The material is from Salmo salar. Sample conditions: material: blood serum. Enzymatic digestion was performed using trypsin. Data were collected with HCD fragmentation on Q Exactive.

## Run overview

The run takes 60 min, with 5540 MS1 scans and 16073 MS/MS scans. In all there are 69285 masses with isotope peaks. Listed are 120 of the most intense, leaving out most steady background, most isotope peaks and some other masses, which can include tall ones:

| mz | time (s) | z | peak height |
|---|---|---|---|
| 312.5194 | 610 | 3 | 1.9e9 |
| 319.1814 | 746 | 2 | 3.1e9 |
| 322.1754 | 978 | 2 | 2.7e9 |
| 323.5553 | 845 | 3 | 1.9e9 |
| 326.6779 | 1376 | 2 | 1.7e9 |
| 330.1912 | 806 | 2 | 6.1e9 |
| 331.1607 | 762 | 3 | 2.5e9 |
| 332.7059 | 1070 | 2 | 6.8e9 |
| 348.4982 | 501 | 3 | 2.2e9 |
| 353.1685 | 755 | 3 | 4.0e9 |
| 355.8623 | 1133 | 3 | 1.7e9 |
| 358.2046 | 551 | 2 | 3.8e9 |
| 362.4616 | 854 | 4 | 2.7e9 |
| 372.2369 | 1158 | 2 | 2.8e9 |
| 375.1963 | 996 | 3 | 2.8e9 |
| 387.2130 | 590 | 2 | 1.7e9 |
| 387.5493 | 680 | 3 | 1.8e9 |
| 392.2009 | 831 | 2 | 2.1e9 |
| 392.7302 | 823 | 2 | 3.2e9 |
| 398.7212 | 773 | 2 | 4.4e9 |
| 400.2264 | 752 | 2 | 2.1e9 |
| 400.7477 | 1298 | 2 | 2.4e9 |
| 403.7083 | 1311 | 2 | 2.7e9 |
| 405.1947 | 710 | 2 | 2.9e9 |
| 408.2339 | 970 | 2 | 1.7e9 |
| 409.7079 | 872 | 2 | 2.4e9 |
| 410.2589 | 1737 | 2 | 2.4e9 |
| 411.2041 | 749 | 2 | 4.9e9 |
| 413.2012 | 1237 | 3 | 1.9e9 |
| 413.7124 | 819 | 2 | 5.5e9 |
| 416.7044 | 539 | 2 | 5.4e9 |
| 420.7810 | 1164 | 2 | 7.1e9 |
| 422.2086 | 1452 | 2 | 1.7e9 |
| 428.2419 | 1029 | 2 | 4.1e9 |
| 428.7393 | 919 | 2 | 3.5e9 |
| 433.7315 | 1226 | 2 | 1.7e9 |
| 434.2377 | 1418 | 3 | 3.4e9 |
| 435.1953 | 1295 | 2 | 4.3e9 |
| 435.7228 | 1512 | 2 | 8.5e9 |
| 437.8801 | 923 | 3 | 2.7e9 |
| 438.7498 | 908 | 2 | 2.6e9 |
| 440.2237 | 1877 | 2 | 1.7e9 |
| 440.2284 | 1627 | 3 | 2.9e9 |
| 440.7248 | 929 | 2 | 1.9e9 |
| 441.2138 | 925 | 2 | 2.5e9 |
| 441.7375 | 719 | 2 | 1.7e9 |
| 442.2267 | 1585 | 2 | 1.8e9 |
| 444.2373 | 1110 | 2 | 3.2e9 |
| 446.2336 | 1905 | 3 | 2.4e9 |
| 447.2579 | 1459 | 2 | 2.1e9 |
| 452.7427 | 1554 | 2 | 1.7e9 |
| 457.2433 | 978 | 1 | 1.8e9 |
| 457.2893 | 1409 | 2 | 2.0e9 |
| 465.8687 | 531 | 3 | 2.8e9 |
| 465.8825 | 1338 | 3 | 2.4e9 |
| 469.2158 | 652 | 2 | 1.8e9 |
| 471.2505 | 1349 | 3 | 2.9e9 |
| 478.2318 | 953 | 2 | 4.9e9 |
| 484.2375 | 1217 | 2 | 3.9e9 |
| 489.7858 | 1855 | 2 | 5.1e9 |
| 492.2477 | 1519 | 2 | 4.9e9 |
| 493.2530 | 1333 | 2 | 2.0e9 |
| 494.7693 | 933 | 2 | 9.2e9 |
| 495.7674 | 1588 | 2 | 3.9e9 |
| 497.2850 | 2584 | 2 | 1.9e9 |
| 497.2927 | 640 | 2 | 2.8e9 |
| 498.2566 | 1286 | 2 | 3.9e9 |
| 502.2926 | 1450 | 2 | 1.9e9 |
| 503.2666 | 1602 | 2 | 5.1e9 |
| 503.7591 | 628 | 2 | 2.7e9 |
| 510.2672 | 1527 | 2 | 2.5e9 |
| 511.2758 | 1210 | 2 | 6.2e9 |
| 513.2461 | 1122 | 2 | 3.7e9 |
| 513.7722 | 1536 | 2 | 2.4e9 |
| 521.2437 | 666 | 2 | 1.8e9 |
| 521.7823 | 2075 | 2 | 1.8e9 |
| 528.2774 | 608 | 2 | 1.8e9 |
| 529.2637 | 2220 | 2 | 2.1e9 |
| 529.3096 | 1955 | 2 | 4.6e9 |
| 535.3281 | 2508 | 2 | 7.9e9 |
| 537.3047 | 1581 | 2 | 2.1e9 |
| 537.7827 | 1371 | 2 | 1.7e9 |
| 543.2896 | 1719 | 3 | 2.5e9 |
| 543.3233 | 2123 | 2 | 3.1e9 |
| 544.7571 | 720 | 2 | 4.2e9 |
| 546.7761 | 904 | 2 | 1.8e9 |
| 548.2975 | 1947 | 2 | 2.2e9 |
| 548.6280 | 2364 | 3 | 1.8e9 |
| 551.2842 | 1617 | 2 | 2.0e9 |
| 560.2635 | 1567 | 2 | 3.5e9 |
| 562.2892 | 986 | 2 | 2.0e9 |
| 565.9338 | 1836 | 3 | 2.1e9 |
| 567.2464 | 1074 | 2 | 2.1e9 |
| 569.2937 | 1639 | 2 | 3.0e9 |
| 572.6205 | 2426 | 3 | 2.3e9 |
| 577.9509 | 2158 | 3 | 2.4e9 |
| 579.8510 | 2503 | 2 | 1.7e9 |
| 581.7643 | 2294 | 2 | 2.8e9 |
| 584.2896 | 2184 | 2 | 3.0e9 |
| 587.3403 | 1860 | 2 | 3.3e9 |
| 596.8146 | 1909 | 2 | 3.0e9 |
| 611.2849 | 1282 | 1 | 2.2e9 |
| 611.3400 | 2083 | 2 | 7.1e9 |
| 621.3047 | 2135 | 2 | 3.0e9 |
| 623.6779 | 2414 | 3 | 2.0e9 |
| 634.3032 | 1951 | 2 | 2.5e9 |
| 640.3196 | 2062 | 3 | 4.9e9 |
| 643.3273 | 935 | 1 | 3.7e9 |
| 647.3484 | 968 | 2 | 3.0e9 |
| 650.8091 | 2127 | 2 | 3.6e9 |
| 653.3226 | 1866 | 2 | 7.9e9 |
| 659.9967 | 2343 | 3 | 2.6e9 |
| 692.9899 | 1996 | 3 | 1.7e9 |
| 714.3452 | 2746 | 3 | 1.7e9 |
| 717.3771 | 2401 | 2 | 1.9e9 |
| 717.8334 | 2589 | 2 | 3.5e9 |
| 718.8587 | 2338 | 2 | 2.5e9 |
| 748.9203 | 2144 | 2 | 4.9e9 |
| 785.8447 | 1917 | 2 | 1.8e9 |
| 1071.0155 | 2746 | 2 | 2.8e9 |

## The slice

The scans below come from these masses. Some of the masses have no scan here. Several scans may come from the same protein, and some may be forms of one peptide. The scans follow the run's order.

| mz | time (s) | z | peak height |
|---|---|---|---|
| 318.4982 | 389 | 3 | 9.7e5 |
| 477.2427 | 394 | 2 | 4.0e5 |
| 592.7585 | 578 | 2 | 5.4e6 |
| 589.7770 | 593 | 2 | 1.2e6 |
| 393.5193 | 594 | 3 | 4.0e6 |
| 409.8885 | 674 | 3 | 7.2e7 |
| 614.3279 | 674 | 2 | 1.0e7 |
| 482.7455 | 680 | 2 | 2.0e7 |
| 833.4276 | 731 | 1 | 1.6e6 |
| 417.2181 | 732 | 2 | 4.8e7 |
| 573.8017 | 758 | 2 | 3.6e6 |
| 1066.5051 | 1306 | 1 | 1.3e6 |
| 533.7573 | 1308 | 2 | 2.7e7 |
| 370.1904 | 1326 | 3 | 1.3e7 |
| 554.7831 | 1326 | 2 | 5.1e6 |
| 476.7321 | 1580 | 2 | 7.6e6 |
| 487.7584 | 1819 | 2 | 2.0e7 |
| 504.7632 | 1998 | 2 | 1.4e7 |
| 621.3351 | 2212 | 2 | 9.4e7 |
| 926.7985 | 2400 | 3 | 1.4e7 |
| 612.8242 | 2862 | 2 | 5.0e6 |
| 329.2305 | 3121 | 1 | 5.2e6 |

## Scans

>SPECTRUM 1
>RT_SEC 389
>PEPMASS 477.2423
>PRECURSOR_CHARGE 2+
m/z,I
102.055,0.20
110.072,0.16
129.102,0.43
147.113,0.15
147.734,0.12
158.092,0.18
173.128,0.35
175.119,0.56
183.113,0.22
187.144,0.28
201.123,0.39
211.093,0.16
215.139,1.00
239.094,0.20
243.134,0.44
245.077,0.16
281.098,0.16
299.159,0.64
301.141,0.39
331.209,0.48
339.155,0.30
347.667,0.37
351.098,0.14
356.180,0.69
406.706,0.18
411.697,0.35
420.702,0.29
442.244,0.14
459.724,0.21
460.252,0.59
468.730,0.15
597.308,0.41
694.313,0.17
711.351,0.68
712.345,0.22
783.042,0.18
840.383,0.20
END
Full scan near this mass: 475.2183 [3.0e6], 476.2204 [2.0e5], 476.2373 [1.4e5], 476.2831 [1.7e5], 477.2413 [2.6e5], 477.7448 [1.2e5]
First choice: LENHEGVR (99%)
Source protein: Pyruvate kinase (pk, B5DGU1)
Peak annotations:
- 102.06: imm E
- 110.07: imm H
- 158.09: y1-NH3
- 175.12: y1
- 215.14: a2
- 243.13: b2
- 299.16: y5++
- 331.21: y3
- 347.67: y6-NH3++
- 356.18: y6++
- 411.70: y7-H2O++
- 420.70: y7++
- 442.24: y4-H2O
- 460.25: y4
- 468.73: precursor-NH3++
- 597.31: y5
- 711.35: y6

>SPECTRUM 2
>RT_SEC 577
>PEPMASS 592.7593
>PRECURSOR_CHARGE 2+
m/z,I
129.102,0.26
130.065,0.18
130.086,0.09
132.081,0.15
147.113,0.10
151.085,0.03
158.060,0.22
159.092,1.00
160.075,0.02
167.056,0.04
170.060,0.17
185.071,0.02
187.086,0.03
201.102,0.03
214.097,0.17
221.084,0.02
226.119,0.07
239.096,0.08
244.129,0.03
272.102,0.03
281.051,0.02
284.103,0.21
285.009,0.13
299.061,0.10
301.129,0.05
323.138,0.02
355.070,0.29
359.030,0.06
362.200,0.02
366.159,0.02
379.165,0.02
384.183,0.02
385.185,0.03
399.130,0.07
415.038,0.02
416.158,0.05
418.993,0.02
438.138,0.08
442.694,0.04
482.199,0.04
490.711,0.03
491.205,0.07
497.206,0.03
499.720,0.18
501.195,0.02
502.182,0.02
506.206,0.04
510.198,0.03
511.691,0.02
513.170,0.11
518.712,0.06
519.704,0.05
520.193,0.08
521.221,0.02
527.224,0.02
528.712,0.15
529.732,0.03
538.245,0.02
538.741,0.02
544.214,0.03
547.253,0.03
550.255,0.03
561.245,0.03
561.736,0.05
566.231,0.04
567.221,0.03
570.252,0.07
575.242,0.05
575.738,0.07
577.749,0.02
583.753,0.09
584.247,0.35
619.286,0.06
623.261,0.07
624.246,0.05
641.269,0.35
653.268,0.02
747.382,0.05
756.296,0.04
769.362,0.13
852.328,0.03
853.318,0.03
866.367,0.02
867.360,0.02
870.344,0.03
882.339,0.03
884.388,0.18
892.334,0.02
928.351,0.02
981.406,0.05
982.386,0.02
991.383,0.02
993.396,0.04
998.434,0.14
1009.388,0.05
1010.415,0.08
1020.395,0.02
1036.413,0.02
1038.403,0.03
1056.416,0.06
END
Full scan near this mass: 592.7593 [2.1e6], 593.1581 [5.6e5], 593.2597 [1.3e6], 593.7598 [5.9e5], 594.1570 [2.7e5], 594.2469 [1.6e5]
First choice: unknown

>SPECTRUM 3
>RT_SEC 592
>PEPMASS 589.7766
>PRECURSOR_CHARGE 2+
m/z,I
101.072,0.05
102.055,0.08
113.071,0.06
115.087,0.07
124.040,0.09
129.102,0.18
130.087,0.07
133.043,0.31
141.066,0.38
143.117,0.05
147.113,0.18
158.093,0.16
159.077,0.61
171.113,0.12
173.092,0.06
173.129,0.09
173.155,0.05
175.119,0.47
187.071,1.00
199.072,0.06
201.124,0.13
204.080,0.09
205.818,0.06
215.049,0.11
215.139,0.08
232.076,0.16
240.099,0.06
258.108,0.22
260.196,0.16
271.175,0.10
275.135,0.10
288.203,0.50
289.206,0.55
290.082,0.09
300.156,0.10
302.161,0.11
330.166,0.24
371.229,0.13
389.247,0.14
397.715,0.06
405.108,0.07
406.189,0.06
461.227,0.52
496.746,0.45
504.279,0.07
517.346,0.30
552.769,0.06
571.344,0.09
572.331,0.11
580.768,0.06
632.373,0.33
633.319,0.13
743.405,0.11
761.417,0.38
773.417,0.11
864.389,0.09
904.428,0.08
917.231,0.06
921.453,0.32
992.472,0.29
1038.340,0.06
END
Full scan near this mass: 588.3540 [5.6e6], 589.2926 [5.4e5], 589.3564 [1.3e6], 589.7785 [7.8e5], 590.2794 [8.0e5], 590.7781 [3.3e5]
First choice: GEAC(cam)EDTLRK (99%)
Source protein: Complement component C8 alpha chain (c8a, A0A1S3LZ65)
Peak annotations:
- 102.06: imm E
- 129.10: y1-H2O
- 130.09: y1-NH3
- 133.04: imm C(cam)
- 147.11: y1
- 159.08: a2
- 187.07: b2
- 204.08: int(AC(cam)-CO)
- 215.14: int(TL)
- 232.08: int(AC(cam))
- 240.10: b3-H2O
- 258.11: b3
- 290.08: int(C(cam)E)
- 330.17: int(DTL)
- 405.11: int(C(cam)ED)
- 461.23: y7++
- 496.75: y8++
- 517.35: y4
- 580.77: precursor-H2O++
- 632.37: y5
- 743.41: y6-H2O
- 761.42: y6
- 904.43: y7-NH3
- 921.45: y7

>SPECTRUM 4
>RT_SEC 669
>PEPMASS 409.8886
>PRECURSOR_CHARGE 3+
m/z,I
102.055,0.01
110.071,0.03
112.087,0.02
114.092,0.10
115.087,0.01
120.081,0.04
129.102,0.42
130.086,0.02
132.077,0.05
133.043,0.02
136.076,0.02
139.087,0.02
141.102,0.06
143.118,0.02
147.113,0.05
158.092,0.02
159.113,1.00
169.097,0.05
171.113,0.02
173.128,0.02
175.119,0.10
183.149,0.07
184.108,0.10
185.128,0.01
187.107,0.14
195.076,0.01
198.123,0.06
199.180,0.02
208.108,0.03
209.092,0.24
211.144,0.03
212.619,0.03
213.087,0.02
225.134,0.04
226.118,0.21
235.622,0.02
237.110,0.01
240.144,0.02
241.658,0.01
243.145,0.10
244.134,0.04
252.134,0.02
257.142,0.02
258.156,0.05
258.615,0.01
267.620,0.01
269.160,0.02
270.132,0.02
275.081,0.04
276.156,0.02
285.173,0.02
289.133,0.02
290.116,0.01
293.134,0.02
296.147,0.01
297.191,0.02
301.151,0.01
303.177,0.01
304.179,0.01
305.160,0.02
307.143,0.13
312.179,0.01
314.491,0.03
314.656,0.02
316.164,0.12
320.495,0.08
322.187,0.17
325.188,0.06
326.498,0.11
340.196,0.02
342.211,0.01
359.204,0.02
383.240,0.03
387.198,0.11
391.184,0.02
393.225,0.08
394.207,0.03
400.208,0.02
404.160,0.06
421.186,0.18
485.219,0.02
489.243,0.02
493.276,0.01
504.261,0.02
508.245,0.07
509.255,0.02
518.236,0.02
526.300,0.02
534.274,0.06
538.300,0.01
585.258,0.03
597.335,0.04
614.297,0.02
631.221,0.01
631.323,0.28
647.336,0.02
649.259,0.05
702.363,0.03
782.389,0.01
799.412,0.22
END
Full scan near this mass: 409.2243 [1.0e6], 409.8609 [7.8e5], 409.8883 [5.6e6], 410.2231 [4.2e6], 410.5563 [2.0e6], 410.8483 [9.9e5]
First choice: SVNKPAPINC(cam)K (99%)
Source protein: Complement component C8 alpha chain (c8a, A0A1S3LZ65)
Peak annotations:
- 129.10: y1-H2O
- 130.09: y1-NH3
- 133.04: imm C(cam)
- 147.11: y1
- 159.11: a2
- 169.10: b2-H2O
- 183.15: int(PI-CO)
- 187.11: b2
- 211.14: int(PI)
- 243.15: int(NK)
- 275.08: int(NC(cam))
- 289.13: y2-H2O
- 290.12: y2-NH3
- 297.19: int(KPA)
- 301.15: b3
- 307.14: y2
- 316.16: y5++
- 325.19: int(PIN)
- 340.20: int(NKP)
- 342.21: int(VNK)
- 400.21: y7++
- 404.16: y3-NH3
- 421.19: y3
- 485.22: int(PINC(cam))
- 493.28: int(PAPIN)
- 526.30: b5
- 534.27: y4
- 597.34: b6
- 614.30: y5-NH3
- 631.32: y5
- 702.36: y6
- 782.39: y7-NH3
- 799.41: y7

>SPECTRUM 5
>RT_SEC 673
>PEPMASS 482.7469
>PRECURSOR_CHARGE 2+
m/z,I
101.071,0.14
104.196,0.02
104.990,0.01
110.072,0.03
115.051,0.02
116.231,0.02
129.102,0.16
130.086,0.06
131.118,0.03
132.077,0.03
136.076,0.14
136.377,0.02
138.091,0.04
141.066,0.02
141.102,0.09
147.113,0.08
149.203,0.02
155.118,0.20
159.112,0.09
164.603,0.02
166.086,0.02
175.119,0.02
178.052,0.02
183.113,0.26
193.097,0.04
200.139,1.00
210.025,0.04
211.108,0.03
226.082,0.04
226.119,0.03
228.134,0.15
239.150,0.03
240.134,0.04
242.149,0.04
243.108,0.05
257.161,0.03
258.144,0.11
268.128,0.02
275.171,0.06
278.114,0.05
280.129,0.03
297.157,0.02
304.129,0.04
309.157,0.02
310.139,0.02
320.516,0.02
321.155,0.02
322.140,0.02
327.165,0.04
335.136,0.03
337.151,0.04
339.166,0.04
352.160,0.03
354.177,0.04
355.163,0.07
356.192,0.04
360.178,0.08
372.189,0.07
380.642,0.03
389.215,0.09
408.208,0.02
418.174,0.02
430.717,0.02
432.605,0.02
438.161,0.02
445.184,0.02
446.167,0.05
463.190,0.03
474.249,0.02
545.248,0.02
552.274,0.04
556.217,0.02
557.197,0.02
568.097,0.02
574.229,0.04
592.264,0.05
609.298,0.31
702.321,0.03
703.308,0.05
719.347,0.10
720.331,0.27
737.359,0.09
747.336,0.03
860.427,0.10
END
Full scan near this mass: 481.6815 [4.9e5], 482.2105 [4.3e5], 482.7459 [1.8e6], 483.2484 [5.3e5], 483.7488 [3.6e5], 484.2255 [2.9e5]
First choice: NLQGYNQK (99%)
Source protein: Glutathione S-transferase A (GSTA, B9EM96)
Peak annotations:
- 101.07: imm Q
- 129.10: y1-H2O
- 130.09: y1-NH3
- 136.08: imm Y
- 147.11: y1
- 200.14: a2
- 211.11: b2-NH3
- 228.13: b2
- 242.15: int(LQ)
- 243.11: int(NQ)
- 257.16: y2-H2O
- 258.14: y2-NH3
- 268.13: y4-NH3++
- 275.17: y2
- 278.11: int(YN)
- 335.14: int(GYN)
- 339.17: b3-NH3
- 356.19: b3
- 372.19: y3-NH3
- 389.22: y3
- 463.19: int(QGYN)
- 552.27: y4
- 609.30: y5
- 720.33: y6-NH3
- 737.36: y6

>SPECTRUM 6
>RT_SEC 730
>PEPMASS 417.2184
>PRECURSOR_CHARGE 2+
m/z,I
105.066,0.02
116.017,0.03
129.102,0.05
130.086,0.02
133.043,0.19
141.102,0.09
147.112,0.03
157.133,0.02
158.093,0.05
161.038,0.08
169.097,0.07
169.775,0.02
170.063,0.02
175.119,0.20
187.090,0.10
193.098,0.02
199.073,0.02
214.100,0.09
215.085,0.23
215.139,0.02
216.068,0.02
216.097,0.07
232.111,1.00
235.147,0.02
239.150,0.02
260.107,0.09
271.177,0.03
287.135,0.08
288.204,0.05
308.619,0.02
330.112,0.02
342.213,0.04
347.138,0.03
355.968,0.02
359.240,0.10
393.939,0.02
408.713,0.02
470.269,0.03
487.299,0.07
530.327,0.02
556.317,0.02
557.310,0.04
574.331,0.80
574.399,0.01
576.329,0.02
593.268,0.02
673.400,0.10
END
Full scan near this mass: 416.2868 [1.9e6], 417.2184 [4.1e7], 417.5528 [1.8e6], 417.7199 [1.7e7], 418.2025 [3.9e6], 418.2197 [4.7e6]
First choice: C(cam)VSQALR (99%)
Source protein: Complement component C8 alpha chain (c8a, A0A1S3LZ65)
Peak annotations:
- 133.04: a1
- 158.09: y1-NH3
- 175.12: y1
- 216.10: int(SQ)
- 232.11: a2
- 260.11: b2
- 271.18: y2-NH3
- 287.14: int(SQA)
- 288.20: y2
- 342.21: y3-NH3
- 347.14: b3
- 359.24: y3
- 470.27: y4-NH3
- 487.30: y4
- 556.32: y5-H2O
- 557.31: y5-NH3
- 574.33: y5
- 673.40: y6

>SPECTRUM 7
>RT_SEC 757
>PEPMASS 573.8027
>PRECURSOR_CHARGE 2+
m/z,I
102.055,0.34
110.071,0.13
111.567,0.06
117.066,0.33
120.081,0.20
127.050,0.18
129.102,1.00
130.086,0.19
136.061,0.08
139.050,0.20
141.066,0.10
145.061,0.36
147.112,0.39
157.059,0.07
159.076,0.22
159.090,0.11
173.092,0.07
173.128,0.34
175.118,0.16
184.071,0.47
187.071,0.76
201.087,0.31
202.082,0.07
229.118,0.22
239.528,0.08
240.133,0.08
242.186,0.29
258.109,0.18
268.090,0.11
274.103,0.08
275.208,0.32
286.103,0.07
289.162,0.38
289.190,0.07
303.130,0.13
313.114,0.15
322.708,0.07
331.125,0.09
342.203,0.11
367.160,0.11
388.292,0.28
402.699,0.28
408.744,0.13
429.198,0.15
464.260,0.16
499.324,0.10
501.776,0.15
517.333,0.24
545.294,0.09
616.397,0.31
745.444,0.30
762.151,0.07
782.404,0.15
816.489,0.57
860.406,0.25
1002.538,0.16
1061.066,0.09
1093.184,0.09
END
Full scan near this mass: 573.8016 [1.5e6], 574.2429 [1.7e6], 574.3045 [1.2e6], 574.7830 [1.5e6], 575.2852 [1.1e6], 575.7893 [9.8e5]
First choice: GSGEAEVELKK (99%)
Source protein: Pyruvate kinase (pk, B5DGU1)
Peak annotations:
- 102.06: imm E
- 117.07: a2
- 127.05: b2-H2O
- 129.10: y1-H2O
- 130.09: y1-NH3
- 145.06: b2
- 147.11: y1
- 159.08: int(GE-CO)
- 173.09: int(EA-CO)
- 184.07: b3-H2O
- 187.07: int(GE)
- 201.09: int(EA)
- 202.08: b3
- 229.12: int(EV)
- 242.19: int(LK)
- 258.11: int(GEA)
- 274.10: int(SGE)
- 275.21: y2
- 303.13: a4
- 313.11: b4-H2O
- 331.13: b4
- 342.20: int(VEL)
- 388.29: y3
- 408.74: y7++
- 429.20: int(EAEV)
- 464.26: y8-H2O++
- 499.32: y4-H2O
- 501.78: y9++
- 517.33: y4
- 545.29: y10++
- 616.40: y5
- 745.44: y6
- 1002.54: y9

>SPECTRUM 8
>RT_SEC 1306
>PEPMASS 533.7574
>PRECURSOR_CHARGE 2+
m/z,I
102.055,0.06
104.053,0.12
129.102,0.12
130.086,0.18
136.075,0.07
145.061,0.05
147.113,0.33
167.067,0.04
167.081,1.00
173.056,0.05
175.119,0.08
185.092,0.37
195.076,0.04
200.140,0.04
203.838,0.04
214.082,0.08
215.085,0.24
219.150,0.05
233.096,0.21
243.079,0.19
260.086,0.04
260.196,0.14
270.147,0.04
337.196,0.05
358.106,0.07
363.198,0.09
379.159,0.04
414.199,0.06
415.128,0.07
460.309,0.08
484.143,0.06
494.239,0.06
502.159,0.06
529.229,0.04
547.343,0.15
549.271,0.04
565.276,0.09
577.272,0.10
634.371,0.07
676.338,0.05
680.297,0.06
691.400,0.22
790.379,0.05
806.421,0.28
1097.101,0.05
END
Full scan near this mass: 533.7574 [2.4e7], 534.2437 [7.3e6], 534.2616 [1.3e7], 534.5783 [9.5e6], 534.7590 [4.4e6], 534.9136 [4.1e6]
First choice: EMDGSSSLIK (99%)
Source protein: Complement component C8 alpha chain (c8a, A0A1S3LZ65)
Peak annotations:
- 102.06: a1
- 104.05: imm M
- 129.10: y1-H2O
- 130.09: y1-NH3
- 145.06: int(GS)
- 147.11: y1
- 173.06: int(DG)
- 233.10: a2
- 243.08: b2-H2O
- 260.09: int(DGS)
- 260.20: y2
- 337.20: y7-H2O++
- 358.11: b3-H2O
- 415.13: b4-H2O
- 460.31: y4
- 502.16: b5-H2O
- 547.34: y5
- 634.37: y6
- 691.40: y7
- 806.42: y8
Further peaks fit a co-eluting peptide: YRQEVNMDAMSTR (3+), giving y1 175.12, y3 363.20, y4 494.24, y5 565.28, b4 577.27, b5 676.34, y6 680.30, b6 790.38

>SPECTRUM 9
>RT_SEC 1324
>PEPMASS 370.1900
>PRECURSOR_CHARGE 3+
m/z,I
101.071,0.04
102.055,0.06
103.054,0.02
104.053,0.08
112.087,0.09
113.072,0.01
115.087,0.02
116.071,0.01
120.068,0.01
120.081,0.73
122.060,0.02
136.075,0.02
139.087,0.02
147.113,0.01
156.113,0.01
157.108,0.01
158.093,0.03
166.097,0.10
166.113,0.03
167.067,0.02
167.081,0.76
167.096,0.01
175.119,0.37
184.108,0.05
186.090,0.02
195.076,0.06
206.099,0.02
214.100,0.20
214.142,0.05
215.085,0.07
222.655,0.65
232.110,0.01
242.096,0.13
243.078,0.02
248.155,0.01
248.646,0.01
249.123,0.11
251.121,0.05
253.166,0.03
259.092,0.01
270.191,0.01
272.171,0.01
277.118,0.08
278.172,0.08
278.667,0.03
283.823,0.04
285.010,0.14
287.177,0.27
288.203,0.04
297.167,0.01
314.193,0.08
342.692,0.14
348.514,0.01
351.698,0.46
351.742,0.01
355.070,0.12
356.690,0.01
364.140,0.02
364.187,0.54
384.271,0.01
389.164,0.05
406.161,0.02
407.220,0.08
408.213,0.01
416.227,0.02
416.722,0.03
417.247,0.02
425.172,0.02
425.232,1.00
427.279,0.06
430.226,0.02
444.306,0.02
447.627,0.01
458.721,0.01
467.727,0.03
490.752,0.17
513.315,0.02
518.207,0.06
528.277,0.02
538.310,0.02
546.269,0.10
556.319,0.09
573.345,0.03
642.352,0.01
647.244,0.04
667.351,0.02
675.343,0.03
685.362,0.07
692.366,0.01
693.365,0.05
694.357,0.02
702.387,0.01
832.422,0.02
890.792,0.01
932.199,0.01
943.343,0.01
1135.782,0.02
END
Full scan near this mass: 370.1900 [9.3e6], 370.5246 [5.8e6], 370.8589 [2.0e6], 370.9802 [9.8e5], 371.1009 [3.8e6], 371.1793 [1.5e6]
First choice: QMFEEIRR (99%)
Source protein: Pyruvate kinase (pk, B5DGU1)
Peak annotations:
- 101.07: a1
- 102.06: imm E
- 104.05: imm M
- 112.09: imm R-NH3
- 120.08: imm F
- 157.11: y1-H2O
- 158.09: y1-NH3
- 166.11: y2++
- 175.12: y1
- 214.14: y3-NH3++
- 222.66: y3++
- 232.11: a2
- 242.10: b2-H2O
- 243.08: b2-NH3
- 249.12: int(FE-CO)
- 259.09: int(EE)
- 270.19: int(IR)
- 277.12: int(FE)
- 278.17: y4-H2O++
- 278.67: y4-NH3++
- 283.82: y6+++
- 287.18: y4++
- 314.19: y2-NH3
- 342.69: y5-H2O++
- 351.70: y5++
- 364.19: precursor-H2O+++
- 389.16: b3-H2O
- 406.16: int(FEE)
- 416.23: y6-H2O++
- 416.72: y6-NH3++
- 425.23: y6++
- 427.28: y3-NH3
- 444.31: y3
- 458.72: b7-H2O++
- 467.73: b7++
- 490.75: y7++
- 518.21: b4-H2O
- 528.28: int(EEIR)
- 556.32: y4-NH3
- 573.35: y4
- 647.24: b5-H2O
- 685.36: y5-NH3
- 702.39: y5
- 832.42: y6-NH3

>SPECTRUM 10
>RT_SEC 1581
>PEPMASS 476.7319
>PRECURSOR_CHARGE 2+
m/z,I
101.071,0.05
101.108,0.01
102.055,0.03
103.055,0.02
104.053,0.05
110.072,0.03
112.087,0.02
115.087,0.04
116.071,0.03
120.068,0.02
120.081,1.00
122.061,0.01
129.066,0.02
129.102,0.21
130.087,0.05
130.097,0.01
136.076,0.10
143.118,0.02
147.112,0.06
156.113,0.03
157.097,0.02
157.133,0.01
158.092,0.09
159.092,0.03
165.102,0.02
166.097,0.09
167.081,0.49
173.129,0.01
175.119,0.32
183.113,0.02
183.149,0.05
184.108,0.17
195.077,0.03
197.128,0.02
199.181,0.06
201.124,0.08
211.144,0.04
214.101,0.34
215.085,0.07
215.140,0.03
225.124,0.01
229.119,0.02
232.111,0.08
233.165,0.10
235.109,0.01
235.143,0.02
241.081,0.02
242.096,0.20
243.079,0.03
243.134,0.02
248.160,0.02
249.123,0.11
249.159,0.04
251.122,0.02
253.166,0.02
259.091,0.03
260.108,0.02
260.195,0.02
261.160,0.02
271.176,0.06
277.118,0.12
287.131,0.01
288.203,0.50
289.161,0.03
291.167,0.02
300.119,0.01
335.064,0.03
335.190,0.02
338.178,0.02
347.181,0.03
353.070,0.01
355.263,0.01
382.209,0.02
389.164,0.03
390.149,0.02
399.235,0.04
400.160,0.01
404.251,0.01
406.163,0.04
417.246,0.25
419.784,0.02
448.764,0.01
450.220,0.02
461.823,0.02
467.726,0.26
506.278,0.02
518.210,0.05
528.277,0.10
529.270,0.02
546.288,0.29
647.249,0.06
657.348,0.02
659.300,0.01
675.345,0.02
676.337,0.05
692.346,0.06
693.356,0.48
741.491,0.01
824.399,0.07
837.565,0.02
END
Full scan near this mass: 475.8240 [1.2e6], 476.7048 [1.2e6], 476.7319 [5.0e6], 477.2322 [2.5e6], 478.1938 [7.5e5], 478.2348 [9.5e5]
Against scan 9, this peptide measures about 156.10 Da lighter. Recurring here: that scan's y1. Shifted by that mass, divided by the ion's charge: that scan's y3 to 288.20 (y2 here), y4 to 417.25 (y3 here), y5 to 546.29 (y4 here), y6++ to 347.18 (y5++ here).
First choice: QMFEEIR (99%)
Source protein: Pyruvate kinase (pk, B5DGU1)
Peak annotations:
- 101.07: a1
- 102.06: imm E
- 104.05: imm M
- 112.09: imm R-NH3
- 120.08: imm F
- 158.09: y1-NH3
- 175.12: y1
- 215.14: int(EI-CO)
- 225.12: int(EI-H2O)
- 232.11: a2
- 241.08: int(EE-H2O)
- 242.10: b2-H2O
- 243.08: b2-NH3
- 243.13: int(EI)
- 249.12: int(FE-CO)
- 259.09: int(EE)
- 260.11: b2
- 271.18: y2-NH3
- 277.12: int(FE)
- 288.20: y2
- 338.18: y5-H2O++
- 347.18: y5++
- 389.16: b3-H2O
- 390.15: b3-NH3
- 399.24: y3-H2O
- 406.16: int(FEE)
- 417.25: y3
- 467.73: precursor-H2O++
- 518.21: b4-H2O
- 528.28: y4-H2O
- 546.29: y4
- 647.25: b5-H2O
- 675.35: y5-H2O
- 693.36: y5
- 824.40: y6

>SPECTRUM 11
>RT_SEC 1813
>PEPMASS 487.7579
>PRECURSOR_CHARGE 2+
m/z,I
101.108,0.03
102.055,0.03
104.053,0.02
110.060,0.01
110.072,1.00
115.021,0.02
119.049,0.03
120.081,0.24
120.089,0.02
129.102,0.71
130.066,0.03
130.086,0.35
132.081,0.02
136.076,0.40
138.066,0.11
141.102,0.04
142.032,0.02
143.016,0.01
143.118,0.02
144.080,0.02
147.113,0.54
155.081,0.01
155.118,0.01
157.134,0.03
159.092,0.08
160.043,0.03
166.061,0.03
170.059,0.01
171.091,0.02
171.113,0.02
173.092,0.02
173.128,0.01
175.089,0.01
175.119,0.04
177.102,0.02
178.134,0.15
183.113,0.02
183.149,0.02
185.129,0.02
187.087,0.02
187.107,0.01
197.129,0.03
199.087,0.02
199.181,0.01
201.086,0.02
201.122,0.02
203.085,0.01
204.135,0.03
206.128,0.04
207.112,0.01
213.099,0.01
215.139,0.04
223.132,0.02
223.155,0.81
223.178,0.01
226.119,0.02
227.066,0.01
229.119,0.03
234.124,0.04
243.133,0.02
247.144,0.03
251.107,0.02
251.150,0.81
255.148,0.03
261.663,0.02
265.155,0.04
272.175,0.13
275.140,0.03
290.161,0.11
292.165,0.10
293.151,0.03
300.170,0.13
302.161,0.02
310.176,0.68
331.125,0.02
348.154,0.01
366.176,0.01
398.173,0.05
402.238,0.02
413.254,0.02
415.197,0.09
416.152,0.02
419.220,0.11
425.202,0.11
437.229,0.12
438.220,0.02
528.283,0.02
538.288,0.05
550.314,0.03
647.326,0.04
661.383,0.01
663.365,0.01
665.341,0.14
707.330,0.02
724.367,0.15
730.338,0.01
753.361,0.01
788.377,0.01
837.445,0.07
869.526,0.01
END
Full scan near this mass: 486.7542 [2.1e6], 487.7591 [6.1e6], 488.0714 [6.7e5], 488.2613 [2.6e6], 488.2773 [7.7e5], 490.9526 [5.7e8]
First choice: HLWLDYK (99%)
Source protein: Pyruvate kinase (pk, B5DGU1)
Peak annotations:
- 101.11: imm K
- 110.07: imm H
- 129.10: y1-H2O
- 130.09: y1-NH3
- 136.08: imm Y
- 147.11: y1
- 159.09: imm W
- 201.12: int(LD-CO)
- 223.16: a2
- 229.12: int(LD)
- 251.15: b2
- 272.18: int(LW-CO)
- 292.17: y2-H2O
- 293.15: y2-NH3
- 300.17: int(LW)
- 310.18: y2
- 413.25: int(LWL)
- 415.20: int(WLD)
- 419.22: b3-H2O
- 425.20: y3
- 437.23: b3
- 528.28: int(LWLD)
- 538.29: y4
- 550.31: b4
- 647.33: b5-H2O
- 665.34: b5
- 724.37: y5
- 837.45: y6

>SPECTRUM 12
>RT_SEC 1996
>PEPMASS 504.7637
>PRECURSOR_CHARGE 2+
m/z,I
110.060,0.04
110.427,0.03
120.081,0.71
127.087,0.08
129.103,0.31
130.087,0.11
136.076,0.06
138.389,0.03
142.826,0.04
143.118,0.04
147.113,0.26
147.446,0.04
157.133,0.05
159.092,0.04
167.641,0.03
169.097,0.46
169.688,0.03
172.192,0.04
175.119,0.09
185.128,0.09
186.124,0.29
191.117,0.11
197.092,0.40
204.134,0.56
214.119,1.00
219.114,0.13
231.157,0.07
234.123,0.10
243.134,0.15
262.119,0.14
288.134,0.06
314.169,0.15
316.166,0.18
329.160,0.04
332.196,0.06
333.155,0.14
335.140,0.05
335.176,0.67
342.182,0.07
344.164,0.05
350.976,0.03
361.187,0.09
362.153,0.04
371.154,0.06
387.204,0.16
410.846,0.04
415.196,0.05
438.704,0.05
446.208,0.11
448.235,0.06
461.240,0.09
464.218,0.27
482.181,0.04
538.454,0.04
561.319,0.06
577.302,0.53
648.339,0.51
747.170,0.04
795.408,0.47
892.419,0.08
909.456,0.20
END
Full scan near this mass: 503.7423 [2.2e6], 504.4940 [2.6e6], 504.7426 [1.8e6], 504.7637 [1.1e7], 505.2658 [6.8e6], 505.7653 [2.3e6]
First choice: VNFALEMGK (99%)
Source protein: Pyruvate kinase (pk, B5DGU1)
Peak annotations:
- 120.08: imm F
- 129.10: y1-H2O
- 130.09: y1-NH3
- 147.11: y1
- 157.13: int(AL-CO)
- 185.13: int(AL)
- 186.12: a2
- 191.12: int(FA-CO)
- 197.09: b2-NH3
- 204.13: y2
- 214.12: b2
- 219.11: int(FA)
- 234.12: int(NF-CO)
- 243.13: int(LE)
- 262.12: int(NF)
- 314.17: int(ALE)
- 332.20: int(FAL)
- 333.16: int(NFA)
- 335.18: y3
- 344.16: b3-NH3
- 361.19: b3
- 415.20: b4-NH3
- 446.21: y4-H2O
- 461.24: int(FALE)
- 464.22: y4
- 577.30: y5
- 648.34: y6
- 795.41: y7
- 892.42: y8-NH3
- 909.46: y8

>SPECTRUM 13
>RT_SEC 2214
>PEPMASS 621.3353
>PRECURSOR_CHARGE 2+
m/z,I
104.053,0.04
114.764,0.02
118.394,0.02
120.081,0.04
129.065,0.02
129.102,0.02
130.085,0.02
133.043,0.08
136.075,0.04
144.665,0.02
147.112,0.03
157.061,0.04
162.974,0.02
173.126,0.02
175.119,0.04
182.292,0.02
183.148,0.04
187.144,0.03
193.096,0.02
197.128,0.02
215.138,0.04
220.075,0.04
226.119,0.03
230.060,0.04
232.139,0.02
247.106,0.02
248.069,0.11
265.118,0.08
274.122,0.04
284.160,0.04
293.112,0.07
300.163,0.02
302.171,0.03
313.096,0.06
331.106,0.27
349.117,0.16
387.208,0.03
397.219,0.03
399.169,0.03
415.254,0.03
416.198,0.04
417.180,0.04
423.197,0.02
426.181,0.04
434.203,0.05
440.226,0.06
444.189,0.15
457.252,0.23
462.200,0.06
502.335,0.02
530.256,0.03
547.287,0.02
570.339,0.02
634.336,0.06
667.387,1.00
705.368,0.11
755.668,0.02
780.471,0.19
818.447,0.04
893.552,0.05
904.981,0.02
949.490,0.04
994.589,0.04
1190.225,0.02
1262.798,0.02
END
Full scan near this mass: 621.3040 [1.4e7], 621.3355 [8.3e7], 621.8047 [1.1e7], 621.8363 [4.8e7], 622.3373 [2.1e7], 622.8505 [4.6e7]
First choice: C(cam)STLLPIPGAGR (99%)
Source protein: Complement component C8 alpha chain (c8a, A0A1S3LZ65)
Peak annotations:
- 129.07: int(GA)
- 133.04: a1
- 175.12: y1
- 187.14: int(TL-CO)
- 197.13: int(TL-H2O)
- 215.14: int(TL)
- 220.08: a2
- 226.12: int(PGA)
- 230.06: b2-H2O
- 232.14: y2
- 248.07: b2
- 284.16: int(STL-H2O)
- 302.17: int(STL)
- 331.11: b3-H2O
- 349.12: b3
- 415.25: int(STLL)
- 434.20: a4
- 440.23: y5-NH3
- 444.19: b4-H2O
- 457.25: y5
- 462.20: b4
- 570.34: y6
- 667.39: y7
- 780.47: y8
- 893.55: y9
- 994.59: y10

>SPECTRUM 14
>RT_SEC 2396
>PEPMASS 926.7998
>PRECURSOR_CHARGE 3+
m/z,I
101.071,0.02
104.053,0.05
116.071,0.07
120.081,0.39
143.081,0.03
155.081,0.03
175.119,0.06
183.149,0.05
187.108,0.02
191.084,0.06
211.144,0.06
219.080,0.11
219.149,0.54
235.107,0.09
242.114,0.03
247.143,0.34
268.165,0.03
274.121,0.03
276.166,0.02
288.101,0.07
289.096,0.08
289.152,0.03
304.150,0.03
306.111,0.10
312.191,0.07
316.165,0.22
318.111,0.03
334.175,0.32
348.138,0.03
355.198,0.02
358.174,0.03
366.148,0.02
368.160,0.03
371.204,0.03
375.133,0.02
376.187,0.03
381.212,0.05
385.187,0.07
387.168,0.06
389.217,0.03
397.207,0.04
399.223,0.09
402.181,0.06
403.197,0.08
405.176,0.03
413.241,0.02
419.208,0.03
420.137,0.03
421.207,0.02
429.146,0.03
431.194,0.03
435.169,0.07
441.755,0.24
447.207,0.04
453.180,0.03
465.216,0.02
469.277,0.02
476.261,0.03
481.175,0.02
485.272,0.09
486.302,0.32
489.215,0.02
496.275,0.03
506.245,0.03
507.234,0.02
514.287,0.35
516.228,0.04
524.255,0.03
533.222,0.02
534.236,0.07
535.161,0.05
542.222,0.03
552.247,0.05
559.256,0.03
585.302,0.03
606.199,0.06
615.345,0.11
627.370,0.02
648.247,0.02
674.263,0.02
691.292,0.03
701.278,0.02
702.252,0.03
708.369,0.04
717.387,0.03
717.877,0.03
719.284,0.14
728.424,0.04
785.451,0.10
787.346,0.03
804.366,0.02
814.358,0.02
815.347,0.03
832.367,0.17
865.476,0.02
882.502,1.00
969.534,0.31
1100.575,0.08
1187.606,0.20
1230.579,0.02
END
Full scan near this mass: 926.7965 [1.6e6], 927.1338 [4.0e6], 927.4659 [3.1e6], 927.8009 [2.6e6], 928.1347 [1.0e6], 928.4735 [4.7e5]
First choice: no confident match

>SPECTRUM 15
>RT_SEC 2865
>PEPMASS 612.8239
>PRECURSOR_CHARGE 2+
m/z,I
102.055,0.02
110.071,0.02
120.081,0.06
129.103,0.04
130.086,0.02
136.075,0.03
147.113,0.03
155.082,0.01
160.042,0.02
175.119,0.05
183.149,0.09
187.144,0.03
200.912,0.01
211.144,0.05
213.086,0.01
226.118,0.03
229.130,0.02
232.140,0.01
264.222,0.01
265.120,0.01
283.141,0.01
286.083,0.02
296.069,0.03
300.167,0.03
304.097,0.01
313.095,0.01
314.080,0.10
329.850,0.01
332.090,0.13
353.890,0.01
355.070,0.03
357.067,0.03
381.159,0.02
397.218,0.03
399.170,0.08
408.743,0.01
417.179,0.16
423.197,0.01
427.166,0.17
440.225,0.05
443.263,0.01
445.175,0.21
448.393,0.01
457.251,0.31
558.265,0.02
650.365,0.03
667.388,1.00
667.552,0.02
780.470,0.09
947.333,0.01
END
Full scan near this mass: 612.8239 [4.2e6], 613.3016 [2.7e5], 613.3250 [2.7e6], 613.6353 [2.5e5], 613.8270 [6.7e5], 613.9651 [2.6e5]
Compared with scan 13, the neutral mass is about 17.02 Da lighter. The peaks in common include scan 13's y1, y2, y5, y7 and y8. Shifted by that mass: scan 13's b3 to 332.09, b4 to 445.18.
First choice: C(pyrocam)STLLPIPGAGR (70%)
Source protein: Complement component C8 alpha chain (c8a, A0A1S3LZ65), if the peptide is right
Peak annotations:
- 155.08: int(PG)
- 175.12: y1
- 183.15: int(LP-CO)
- 211.14: int(LP)
- 226.12: int(PGA)
- 232.14: y2
- 283.14: int(PGAG)
- 304.10: a3
- 314.08: b3-H2O
- 332.09: b3
- 417.18: a4
- 427.17: b4-H2O
- 440.23: y5-NH3
- 445.18: b4
- 457.25: y5
- 558.27: b5
- 650.37: y7-NH3
- 667.39: y7
- 780.47: y8

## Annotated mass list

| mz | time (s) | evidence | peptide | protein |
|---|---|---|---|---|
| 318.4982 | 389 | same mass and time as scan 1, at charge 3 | LENHEGVR | Pyruvate kinase (B5DGU1) |
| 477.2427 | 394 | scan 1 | LENHEGVR | Pyruvate kinase (B5DGU1) |
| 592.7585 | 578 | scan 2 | unknown | - |
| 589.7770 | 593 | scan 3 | GEAC(cam)EDTLRK | c8a |
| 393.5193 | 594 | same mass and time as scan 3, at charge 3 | GEAC(cam)EDTLRK | c8a |
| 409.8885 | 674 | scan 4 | SVNKPAPINC(cam)K | c8a |
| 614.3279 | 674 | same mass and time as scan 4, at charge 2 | SVNKPAPINC(cam)K | c8a |
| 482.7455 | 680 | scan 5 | NLQGYNQK | GSTA |
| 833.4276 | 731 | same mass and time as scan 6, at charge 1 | C(cam)VSQALR | c8a |
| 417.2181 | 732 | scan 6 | C(cam)VSQALR | c8a |
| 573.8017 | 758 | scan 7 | GSGEAEVELKK | Pyruvate kinase (B5DGU1) |
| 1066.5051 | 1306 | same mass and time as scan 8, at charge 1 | EMDGSSSLIK | c8a |
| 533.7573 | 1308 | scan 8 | EMDGSSSLIK | c8a |
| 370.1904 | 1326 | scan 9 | QMFEEIRR | Pyruvate kinase (B5DGU1) |
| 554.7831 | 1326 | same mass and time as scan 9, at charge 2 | QMFEEIRR | Pyruvate kinase (B5DGU1) |
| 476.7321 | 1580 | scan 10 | QMFEEIR | Pyruvate kinase (B5DGU1) |
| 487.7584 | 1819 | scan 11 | HLWLDYK | Pyruvate kinase (B5DGU1) |
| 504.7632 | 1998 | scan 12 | VNFALEMGK | Pyruvate kinase (B5DGU1) |
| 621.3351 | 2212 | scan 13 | C(cam)STLLPIPGAGR | c8a |
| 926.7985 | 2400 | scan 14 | unknown | - |
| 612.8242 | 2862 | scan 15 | C(pyrocam)STLLPIPGAGR (uncertain) | c8a, if the peptide is right |
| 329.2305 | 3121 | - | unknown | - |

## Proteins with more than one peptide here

- Scans 1, 7, 9, 10, 11 and 12: 6 peptides of Pyruvate kinase (pk, B5DGU1). These scans cover residues 125-135, 155-161, 270-277, 392-399 and 489-497 of its 530 residues.
- Scans 3, 4, 6, 8 and 13: 5 peptides of Complement component C8 alpha chain (c8a, A0A1S3LZ65). These scans cover residues 61-71, 140-146, 172-183, 439-448 and 557-566 of its 615 residues. Scan 15 may belong here too.